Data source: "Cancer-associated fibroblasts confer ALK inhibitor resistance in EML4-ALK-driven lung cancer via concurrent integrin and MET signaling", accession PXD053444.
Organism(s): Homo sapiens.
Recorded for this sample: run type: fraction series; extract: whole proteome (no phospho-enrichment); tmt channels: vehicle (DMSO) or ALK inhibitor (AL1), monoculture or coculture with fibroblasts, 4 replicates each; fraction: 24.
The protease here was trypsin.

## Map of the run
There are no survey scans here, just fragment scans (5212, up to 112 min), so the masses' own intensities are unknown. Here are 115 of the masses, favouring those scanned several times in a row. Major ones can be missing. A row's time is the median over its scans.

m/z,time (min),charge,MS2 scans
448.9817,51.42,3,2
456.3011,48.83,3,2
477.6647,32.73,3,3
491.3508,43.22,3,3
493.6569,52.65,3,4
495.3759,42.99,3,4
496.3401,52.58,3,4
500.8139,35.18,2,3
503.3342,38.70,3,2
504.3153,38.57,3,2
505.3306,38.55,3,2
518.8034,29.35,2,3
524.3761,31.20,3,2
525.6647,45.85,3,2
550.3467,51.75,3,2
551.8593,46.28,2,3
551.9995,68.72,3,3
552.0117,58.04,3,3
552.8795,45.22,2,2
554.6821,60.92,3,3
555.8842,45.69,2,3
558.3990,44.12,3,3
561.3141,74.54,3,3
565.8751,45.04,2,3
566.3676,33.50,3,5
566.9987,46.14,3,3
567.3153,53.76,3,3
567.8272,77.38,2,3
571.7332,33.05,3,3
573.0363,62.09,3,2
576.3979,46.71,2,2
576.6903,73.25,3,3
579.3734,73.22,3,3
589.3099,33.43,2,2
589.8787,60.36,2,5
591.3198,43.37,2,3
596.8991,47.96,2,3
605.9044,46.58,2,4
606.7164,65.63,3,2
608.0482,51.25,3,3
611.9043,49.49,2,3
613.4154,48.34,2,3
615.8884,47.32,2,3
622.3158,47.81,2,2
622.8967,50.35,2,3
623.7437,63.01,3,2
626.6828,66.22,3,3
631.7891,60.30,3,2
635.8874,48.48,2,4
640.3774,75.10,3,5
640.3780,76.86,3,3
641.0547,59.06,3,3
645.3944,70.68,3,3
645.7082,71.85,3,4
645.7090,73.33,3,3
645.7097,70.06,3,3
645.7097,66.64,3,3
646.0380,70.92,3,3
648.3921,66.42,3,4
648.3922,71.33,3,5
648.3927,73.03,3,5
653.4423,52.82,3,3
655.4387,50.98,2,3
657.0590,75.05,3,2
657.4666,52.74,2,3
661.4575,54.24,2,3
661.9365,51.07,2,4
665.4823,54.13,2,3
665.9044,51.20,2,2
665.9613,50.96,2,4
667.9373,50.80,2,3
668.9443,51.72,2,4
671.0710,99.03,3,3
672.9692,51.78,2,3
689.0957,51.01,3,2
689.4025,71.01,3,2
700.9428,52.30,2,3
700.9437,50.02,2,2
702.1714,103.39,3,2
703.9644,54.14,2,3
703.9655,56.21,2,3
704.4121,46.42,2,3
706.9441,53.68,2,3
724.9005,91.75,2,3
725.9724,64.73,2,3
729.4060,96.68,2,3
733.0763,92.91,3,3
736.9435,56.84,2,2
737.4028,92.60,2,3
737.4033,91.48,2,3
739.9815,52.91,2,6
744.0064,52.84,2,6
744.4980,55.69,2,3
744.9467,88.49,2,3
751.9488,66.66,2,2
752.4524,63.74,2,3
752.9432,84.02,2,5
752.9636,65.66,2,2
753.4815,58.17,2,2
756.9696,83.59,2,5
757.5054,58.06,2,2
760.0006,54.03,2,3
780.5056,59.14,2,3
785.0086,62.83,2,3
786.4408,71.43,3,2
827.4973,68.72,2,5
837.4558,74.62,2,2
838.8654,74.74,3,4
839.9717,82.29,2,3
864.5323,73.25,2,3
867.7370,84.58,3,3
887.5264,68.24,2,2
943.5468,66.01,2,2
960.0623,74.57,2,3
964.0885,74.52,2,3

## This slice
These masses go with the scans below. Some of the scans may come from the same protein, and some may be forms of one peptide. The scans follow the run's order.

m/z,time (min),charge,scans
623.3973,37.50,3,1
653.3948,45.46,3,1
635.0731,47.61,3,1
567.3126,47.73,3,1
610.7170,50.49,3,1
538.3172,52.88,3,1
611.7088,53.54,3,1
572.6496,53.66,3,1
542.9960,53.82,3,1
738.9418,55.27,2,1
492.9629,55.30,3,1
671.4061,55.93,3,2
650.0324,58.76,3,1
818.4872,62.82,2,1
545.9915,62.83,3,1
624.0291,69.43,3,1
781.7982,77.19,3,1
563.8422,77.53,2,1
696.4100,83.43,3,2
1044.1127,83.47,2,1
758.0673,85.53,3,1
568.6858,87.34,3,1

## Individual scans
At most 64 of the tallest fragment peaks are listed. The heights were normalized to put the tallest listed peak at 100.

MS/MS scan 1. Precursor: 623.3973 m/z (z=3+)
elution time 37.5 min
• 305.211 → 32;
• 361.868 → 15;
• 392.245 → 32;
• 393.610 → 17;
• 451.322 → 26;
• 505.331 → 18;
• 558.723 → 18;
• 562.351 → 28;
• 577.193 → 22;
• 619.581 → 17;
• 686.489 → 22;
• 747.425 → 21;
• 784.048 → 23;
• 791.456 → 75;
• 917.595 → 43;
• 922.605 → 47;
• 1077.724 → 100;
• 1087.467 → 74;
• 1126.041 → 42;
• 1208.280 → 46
Leading candidate: (+304.21)-SLGTQPPK(+304.21)K(+304.21), probability 98%
Fragment ions: 451.322 y1+ | 1077.724 y4+ | 392.245 b1+ | 505.331 b2+ | 562.351 b3+ | 791.456 b5+ | 305.211 tag ion

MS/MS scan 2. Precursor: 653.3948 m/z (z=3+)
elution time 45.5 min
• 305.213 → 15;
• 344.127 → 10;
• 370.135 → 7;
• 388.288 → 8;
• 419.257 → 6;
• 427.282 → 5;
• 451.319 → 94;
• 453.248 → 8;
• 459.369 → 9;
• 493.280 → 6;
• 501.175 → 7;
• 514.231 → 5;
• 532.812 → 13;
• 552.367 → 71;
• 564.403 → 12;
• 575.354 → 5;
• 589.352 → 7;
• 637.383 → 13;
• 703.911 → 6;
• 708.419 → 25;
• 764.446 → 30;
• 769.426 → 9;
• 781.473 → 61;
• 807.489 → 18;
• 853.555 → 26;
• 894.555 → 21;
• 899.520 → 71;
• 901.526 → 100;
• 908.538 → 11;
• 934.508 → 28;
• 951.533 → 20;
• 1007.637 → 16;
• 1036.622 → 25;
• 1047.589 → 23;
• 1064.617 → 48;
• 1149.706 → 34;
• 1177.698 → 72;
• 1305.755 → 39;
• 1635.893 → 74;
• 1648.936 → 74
Leading candidate: (+304.21)-NRQTFLLQTTK(+304.21), probability 99%
Fragment ions: 451.319 y1+ | 552.367 y2+ | 781.473 y4+ | 894.555 y5+ | 1007.637 y6+ | 419.257 b1+ | 575.354 b2+ | 951.533 b5+ | 1064.617 b6+ | 532.812 b6++ | 1177.698 b7+ | 589.352 b7++ | 1305.755 b8+ | 703.911 b9++ | 764.446 y4-NH3+ | 934.508 b5-NH3+ | 1047.589 b6-NH3+ | 1036.622 a6+ | 1149.706 a7+ | 305.213 tag ion

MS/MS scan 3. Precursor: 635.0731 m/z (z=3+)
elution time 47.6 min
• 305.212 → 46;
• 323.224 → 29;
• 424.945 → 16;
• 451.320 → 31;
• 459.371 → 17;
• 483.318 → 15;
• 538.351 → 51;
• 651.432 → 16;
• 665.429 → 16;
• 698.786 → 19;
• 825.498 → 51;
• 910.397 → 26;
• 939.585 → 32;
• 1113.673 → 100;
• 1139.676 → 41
Leading candidate: (+304.21)-K(+304.21)VEISSLSK(+304.21), probability 95%
Fragment ions: 451.320 y1+ | 538.351 y2+ | 651.432 y3+ | 825.498 y5+ | 483.318 b3++ | 305.212 tag ion

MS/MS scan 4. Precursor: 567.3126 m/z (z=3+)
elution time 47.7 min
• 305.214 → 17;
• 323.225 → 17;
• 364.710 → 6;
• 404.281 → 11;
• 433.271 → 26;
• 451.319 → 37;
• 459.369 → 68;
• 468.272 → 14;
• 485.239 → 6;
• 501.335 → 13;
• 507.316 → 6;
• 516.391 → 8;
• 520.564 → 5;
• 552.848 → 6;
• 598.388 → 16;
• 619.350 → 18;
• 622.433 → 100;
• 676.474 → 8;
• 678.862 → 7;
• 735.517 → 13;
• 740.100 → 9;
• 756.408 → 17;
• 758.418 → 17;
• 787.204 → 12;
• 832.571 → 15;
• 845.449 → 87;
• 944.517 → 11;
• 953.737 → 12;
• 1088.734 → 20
Leading candidate: (+304.21)-QWHVSC(+57.02)FK(+304.21), probability 99%
Fragment ions: 451.319 y1+ | 598.388 y2+ | 758.418 y3+ | 845.449 y4+ | 944.517 y5+ | 433.271 b1+ | 619.350 b2+ | 756.408 b3+ | 305.214 tag ion

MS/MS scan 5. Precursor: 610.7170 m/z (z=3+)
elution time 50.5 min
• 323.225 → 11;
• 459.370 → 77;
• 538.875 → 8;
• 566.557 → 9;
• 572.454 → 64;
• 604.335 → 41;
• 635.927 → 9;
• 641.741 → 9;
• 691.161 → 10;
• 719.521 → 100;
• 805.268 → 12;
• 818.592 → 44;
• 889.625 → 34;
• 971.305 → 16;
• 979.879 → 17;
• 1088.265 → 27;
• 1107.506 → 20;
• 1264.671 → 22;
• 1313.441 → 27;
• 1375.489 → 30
Leading candidate: unidentified

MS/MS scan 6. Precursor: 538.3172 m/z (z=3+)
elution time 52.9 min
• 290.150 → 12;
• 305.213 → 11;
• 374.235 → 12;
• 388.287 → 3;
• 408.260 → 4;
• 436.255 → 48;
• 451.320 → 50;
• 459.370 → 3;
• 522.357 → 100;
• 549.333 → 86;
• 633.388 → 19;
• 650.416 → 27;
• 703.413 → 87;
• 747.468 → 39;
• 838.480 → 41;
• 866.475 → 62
Leading candidate: (+304.21)-MIPGYPQAK(+304.21), probability 99%
Fragment ions: 451.320 y1+ | 522.357 y2+ | 650.416 y3+ | 747.468 y4+ | 374.235 y4++ | 436.255 b1+ | 549.333 b2+ | 703.413 b4+ | 866.475 b5+ | 633.388 y3-NH3+ | 408.260 a1+ | 838.480 a5+ | 305.213 tag ion

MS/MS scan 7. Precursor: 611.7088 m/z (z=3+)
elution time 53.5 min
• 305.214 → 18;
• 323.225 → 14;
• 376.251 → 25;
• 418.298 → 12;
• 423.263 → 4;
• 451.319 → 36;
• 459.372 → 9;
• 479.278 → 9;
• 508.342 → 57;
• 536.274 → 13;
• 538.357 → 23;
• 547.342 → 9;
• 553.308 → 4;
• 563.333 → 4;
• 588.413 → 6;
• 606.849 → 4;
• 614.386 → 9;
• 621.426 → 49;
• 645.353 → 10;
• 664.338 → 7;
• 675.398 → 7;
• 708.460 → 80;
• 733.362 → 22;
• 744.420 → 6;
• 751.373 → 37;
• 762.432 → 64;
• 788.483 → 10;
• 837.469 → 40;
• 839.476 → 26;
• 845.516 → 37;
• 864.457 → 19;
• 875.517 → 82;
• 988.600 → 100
Leading candidate: (+304.21)-SSPSVLIHSLGK(+304.21), probability 99%
Fragment ions: 451.319 y1+ | 508.342 y2+ | 621.426 y3+ | 708.460 y4+ | 845.516 y5+ | 423.263 y5++ | 479.278 b2+ | 762.432 b5+ | 875.517 b6+ | 988.600 b7+ | 563.333 b8++ | 606.849 b9++ | 645.353 b4-H2O+ | 744.420 b5-H2O+ | 305.214 tag ion

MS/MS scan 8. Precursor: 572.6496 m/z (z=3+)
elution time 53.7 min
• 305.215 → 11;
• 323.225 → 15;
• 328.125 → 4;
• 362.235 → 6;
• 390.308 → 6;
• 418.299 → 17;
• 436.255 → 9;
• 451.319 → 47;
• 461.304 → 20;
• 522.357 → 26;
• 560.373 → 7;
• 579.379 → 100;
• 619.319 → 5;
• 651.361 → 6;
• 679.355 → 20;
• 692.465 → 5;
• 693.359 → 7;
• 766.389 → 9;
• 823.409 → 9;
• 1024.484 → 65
Leading candidate: (+304.21)-MGWSGSGGLGAK(+304.21), probability 99%
Fragment ions: 451.319 y1+ | 522.357 y2+ | 579.379 y3+ | 692.465 y4+ | 436.255 b1+ | 679.355 b3+ | 766.389 b4+ | 823.409 b5+ | 1024.484 b8+ | 651.361 a3+ | 305.215 tag ion

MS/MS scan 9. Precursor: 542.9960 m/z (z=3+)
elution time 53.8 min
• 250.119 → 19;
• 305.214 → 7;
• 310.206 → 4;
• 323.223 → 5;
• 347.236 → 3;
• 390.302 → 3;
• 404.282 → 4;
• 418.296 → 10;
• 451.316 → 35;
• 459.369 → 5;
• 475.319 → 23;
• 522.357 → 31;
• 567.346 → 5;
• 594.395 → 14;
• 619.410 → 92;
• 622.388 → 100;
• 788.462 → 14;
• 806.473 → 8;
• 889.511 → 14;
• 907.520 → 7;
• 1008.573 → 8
Leading candidate: (+304.21)-IGFPSTTPAK(+304.21), probability 99%
Fragment ions: 451.316 y1+ | 522.357 y2+ | 619.410 y3+ | 310.206 y3++ | 418.296 b1+ | 475.319 b2+ | 622.388 b3+ | 806.473 b5+ | 907.520 b6+ | 1008.573 b7+ | 788.462 b5-H2O+ | 889.511 b6-H2O+ | 390.302 a1+ | 594.395 a3+ | 305.214 tag ion

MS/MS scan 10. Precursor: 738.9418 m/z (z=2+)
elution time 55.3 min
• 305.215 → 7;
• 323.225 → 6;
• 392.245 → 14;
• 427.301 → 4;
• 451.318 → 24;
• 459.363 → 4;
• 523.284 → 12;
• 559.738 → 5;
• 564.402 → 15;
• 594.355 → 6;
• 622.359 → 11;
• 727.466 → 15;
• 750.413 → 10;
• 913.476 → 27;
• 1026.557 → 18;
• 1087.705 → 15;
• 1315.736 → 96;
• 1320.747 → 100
Leading candidate: (+304.21)-SMVQYLK(+304.21), probability 99%
Fragment ions: 451.318 y1+ | 564.402 y2+ | 727.466 y3+ | 392.245 b1+ | 523.284 b2+ | 622.359 b3+ | 750.413 b4+ | 913.476 b5+ | 1026.557 b6+ | 594.355 a3+ | 305.215 tag ion

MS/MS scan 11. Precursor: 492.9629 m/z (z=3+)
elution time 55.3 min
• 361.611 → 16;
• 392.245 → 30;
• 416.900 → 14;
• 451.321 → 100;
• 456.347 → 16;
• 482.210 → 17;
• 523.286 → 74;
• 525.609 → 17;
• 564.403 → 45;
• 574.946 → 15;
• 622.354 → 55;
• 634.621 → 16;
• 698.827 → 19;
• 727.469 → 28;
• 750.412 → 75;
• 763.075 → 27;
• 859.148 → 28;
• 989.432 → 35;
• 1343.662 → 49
The same neutral mass as scan 10, at another charge and at about the same time. The peaks in common include that scan's b1+, b2+, b3+, b4+, y1+, y2+ and y3+.
Leading candidate: (+304.21)-SMVQYLK(+304.21), probability 99%
Fragment ions: 451.321 y1+ | 564.403 y2+ | 727.469 y3+ | 392.245 b1+ | 523.286 b2+ | 622.354 b3+ | 750.412 b4+

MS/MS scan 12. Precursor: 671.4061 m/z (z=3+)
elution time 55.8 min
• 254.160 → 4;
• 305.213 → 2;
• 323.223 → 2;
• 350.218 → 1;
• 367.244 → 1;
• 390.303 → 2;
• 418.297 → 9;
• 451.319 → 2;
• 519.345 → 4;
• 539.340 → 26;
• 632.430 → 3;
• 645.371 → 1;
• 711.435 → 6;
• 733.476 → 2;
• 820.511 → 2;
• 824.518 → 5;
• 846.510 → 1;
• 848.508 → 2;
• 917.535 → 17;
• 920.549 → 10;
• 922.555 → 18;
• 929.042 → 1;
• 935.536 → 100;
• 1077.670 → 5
Leading candidate: (+304.21)-ITLTSDPRLPYK(+304.21), probability 99%
Fragment ions: 451.319 y1+ | 711.435 y3+ | 824.518 y4+ | 1077.670 y6+ | 539.340 y6++ | 418.297 b1+ | 519.345 b2+ | 632.430 b3+ | 733.476 b4+ | 820.511 b5+ | 935.536 b6+ | 390.303 a1+ | 254.160 internal PR | 367.244 internal PRL | 305.213 tag ion

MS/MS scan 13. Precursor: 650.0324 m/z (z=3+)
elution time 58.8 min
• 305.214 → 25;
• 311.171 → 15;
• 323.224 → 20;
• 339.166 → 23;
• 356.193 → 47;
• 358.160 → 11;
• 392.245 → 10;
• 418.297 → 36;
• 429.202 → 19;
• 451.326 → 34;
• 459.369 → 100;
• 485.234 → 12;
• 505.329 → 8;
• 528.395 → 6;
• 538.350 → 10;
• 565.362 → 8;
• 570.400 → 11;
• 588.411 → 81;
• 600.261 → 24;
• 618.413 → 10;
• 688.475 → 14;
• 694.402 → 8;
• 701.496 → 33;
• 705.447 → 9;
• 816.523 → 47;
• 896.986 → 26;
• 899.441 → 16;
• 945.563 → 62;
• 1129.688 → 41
Leading candidate: (+304.21)-SIISMFDRENK(+304.21), probability 90%
Fragment ions: 565.362 y2+ | 694.402 y3+ | 392.245 b1+ | 505.329 b2+ | 618.413 b3+ | 705.447 b4+ | 305.214 tag ion

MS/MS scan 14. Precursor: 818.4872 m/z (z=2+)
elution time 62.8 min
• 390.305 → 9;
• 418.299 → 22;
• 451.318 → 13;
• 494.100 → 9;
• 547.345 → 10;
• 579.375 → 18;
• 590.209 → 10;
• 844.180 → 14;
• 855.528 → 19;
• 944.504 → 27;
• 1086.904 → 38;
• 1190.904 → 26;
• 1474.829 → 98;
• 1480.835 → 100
Leading candidate: (+304.21)-LESFYIQK(+304.21), probability 99%
Fragment ions: 451.318 y1+ | 579.375 y2+ | 855.528 y4+ | 418.299 b1+ | 547.345 b2+ | 944.504 b5+ | 390.305 a1+

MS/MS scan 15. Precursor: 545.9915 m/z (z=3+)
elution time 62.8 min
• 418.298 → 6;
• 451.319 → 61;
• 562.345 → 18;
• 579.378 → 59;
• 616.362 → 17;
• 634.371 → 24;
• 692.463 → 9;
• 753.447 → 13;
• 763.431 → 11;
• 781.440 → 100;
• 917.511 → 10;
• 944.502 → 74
Same neutral mass as scan 14, at another charge and at about the same time. Shared peaks include that scan's b1+, b5+, y1+ and y2+.
Leading candidate: (+304.21)-LESFYIQK(+304.21), probability 99%
Fragment ions: 451.319 y1+ | 579.378 y2+ | 692.463 y3+ | 418.298 b1+ | 634.371 b3+ | 781.440 b4+ | 944.502 b5+ | 562.345 y2-NH3+ | 616.362 b3-H2O+ | 763.431 b4-H2O+ | 753.447 a4+

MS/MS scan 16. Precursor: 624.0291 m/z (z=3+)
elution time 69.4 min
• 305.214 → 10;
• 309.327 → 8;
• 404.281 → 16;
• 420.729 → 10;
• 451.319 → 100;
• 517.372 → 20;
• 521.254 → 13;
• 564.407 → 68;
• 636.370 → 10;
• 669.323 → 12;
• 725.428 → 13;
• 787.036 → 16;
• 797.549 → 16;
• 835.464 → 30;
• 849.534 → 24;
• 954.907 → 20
Leading candidate: (+304.21)-VITC(+57.02)GWDGLIK(+304.21), probability 99%
Fragment ions: 451.319 y1+ | 564.407 y2+ | 849.534 y5+ | 404.281 b1+ | 517.372 b2+ | 835.464 b5+ | 305.214 tag ion

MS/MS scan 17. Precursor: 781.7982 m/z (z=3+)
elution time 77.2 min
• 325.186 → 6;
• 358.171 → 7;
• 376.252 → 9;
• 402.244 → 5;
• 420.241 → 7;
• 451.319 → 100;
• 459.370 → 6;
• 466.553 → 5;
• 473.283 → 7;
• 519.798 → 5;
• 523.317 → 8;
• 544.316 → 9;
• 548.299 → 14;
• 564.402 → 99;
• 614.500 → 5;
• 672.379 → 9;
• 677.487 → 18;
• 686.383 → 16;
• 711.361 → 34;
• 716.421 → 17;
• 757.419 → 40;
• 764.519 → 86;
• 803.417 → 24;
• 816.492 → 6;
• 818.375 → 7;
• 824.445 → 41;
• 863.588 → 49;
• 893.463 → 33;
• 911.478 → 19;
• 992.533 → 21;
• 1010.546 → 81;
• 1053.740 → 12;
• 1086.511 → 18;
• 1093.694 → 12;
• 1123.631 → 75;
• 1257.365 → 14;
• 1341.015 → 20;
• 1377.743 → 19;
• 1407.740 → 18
Leading candidate: (+304.21)-DQYISVLQTQVSLLK(+304.21), probability 99%
Fragment ions: 451.319 y1+ | 564.402 y2+ | 677.487 y3+ | 764.519 y4+ | 863.588 y5+ | 420.241 b1+ | 548.299 b2+ | 711.361 b3+ | 824.445 b4+ | 911.478 b5+ | 1010.546 b6+ | 1123.631 b7+ | 893.463 b5-H2O+ | 992.533 b6-H2O+ | 358.171 internal QTQ

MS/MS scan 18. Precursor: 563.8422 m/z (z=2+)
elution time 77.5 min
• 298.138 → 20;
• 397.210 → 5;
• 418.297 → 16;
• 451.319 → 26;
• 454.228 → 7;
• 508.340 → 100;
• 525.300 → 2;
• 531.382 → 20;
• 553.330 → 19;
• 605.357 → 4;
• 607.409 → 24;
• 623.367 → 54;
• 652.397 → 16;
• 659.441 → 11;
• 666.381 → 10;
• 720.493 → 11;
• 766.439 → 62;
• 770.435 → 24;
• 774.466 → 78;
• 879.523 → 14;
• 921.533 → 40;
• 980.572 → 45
Leading candidate: unassigned

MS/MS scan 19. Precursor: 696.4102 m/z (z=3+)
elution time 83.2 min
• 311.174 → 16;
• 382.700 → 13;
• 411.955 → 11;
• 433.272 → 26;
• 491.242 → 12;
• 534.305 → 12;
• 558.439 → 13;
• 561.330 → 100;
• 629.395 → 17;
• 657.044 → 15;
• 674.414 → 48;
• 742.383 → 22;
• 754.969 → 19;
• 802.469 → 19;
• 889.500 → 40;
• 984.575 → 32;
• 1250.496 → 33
Leading candidate: (+304.21)-QQIQSIQQSIERLLV, probability 90%
Fragment ions: 629.395 y5+ | 433.272 b1+ | 561.330 b2+ | 674.414 b3+ | 802.469 b4+ | 889.500 b5+ | 984.575 b6-H2O+

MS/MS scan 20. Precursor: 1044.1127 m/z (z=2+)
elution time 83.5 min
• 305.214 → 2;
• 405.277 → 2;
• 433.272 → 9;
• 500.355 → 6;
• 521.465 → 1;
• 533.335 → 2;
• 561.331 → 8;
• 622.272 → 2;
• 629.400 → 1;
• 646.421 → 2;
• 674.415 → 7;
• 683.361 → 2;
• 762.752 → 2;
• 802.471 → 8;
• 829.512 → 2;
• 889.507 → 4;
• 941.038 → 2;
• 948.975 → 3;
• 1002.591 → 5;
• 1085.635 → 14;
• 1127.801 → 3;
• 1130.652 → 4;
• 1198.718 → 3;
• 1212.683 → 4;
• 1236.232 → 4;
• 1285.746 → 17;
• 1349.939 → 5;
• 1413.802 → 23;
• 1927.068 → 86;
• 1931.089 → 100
The same neutral mass as scan 19, in a different charge state and at about the same time. Recurring here: that scan's b1+, b2+, b3+, b4+, b5+ and y5+.
Leading candidate: (+304.21)-QQIQSIQQSIERLLV, probability 99%
Fragment ions: 500.355 y4+ | 629.400 y5+ | 829.512 y7+ | 1085.635 y9+ | 1198.718 y10+ | 1285.746 y11+ | 1413.802 y12+ | 433.272 b1+ | 561.331 b2+ | 674.415 b3+ | 802.471 b4+ | 889.507 b5+ | 1002.591 b6+ | 1130.652 b7+ | 405.277 a1+ | 533.335 a2+ | 646.421 a3+ | 305.214 tag ion

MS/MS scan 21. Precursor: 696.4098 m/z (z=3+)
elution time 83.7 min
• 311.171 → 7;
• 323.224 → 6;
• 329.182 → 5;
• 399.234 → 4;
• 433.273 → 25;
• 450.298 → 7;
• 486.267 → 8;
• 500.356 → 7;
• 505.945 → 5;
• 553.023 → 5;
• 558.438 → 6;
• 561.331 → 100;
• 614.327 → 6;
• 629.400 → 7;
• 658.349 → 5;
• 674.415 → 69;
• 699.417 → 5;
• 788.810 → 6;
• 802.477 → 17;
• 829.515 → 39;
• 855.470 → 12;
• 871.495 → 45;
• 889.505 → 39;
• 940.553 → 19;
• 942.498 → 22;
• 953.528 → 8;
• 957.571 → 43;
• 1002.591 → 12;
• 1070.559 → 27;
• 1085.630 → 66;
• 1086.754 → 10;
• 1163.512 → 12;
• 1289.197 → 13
Same precursor as scan 19. Shared peaks include that scan's b1+, b2+, b3+, b4+, b5+ and y5+.
Leading candidate: (+304.21)-QQIQSIQQSIERLLV, probability 99%
Fragment ions: 500.356 y4+ | 629.400 y5+ | 829.515 y7+ | 957.571 y8+ | 1085.630 y9+ | 433.273 b1+ | 561.331 b2+ | 674.415 b3+ | 802.477 b4+ | 889.505 b5+ | 1002.591 b6+ | 940.553 y8-NH3+ | 871.495 b5-H2O+ | 311.171 internal IQS-H2O | 329.182 internal IQS | 399.234 internal IER | 486.267 internal SIER

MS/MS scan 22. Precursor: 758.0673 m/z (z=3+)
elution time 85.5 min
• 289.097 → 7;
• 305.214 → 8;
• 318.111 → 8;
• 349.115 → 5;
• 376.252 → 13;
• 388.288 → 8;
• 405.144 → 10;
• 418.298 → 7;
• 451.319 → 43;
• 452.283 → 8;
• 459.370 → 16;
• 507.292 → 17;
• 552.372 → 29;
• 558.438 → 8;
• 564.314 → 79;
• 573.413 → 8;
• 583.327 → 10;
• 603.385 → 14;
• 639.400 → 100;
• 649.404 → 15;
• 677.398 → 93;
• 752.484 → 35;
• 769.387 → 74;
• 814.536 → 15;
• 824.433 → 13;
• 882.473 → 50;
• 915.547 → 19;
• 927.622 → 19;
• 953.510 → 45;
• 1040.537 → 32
Leading candidate: (+304.21)-FMADIASGMEYLSTK(+304.21), probability 99%
Fragment ions: 451.319 y1+ | 552.372 y2+ | 639.400 y3+ | 752.484 y4+ | 915.547 y5+ | 452.283 b1+ | 583.327 b2+ | 769.387 b4+ | 882.473 b5+ | 953.510 b6+ | 1040.537 b7+ | 318.111 internal MAD | 405.144 internal SGME | 305.214 tag ion

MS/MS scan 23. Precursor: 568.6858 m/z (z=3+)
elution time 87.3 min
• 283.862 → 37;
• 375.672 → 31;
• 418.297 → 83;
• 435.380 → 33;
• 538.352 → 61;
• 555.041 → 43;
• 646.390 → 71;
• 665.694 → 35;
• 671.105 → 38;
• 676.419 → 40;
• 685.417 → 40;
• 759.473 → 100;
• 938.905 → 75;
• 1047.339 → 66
Leading candidate: (+304.21)-IPMLFLFSK(+304.21), probability 99%
Fragment ions: 538.352 y2+ | 685.417 y3+ | 418.297 b1+ | 646.390 b3+ | 759.473 b4+

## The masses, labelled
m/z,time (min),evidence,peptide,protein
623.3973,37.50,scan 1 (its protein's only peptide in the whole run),(+304.21)-SLGTQPPK(+304.21)K(+304.21),NOLC1 (rests on one peptide)
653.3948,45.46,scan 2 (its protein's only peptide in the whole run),(+304.21)-NRQTFLLQTTK(+304.21),MTA2 (rests on one peptide)
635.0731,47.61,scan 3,(+304.21)-K(+304.21)VEISSLSK(+304.21),GOLGA4
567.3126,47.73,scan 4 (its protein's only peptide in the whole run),(+304.21)-QWHVSC(+57.02)FK(+304.21),ABLIM3 (rests on one peptide)
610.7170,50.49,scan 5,unknown,-
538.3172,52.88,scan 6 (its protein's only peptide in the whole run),(+304.21)-MIPGYPQAK(+304.21),ANO10 (rests on one peptide)
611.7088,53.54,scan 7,(+304.21)-SSPSVLIHSLGK(+304.21),RAI14
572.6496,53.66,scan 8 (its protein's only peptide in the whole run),(+304.21)-MGWSGSGGLGAK(+304.21),CHERP (rests on one peptide)
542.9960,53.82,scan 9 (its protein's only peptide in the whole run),(+304.21)-IGFPSTTPAK(+304.21),CLIP1 (rests on one peptide)
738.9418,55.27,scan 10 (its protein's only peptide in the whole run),(+304.21)-SMVQYLK(+304.21),IAH1 (rests on one peptide)
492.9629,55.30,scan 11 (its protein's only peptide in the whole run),(+304.21)-SMVQYLK(+304.21),IAH1 (rests on one peptide)
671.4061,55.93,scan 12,(+304.21)-ITLTSDPRLPYK(+304.21),UFM1
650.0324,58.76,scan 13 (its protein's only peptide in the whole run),(+304.21)-SIISMFDRENK(+304.21),PDCD6 (rests on one peptide)
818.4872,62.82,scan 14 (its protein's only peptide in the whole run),(+304.21)-LESFYIQK(+304.21),HEXB (rests on one peptide)
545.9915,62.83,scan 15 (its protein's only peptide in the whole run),(+304.21)-LESFYIQK(+304.21),HEXB (rests on one peptide)
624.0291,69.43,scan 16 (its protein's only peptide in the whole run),(+304.21)-VITC(+57.02)GWDGLIK(+304.21),CDC40 (rests on one peptide)
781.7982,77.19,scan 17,(+304.21)-DQYISVLQTQVSLLK(+304.21),GOLGA4
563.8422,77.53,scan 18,unknown,-
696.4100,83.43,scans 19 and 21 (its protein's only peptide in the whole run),(+304.21)-QQIQSIQQSIERLLV,SNU13 (rests on one peptide)
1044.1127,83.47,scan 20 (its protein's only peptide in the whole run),(+304.21)-QQIQSIQQSIERLLV,SNU13 (rests on one peptide)
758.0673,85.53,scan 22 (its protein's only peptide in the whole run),(+304.21)-FMADIASGMEYLSTK(+304.21),AXL (rests on one peptide)
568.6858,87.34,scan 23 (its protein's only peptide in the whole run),(+304.21)-IPMLFLFSK(+304.21),EDEM3 (rests on one peptide)

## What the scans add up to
- Scans 3 and 17: 2 peptides of Golgin subfamily A member 4 (GOLGA4, Q13439). These scans cover residues 218-232 and 1366-1374 of its 2230 residues.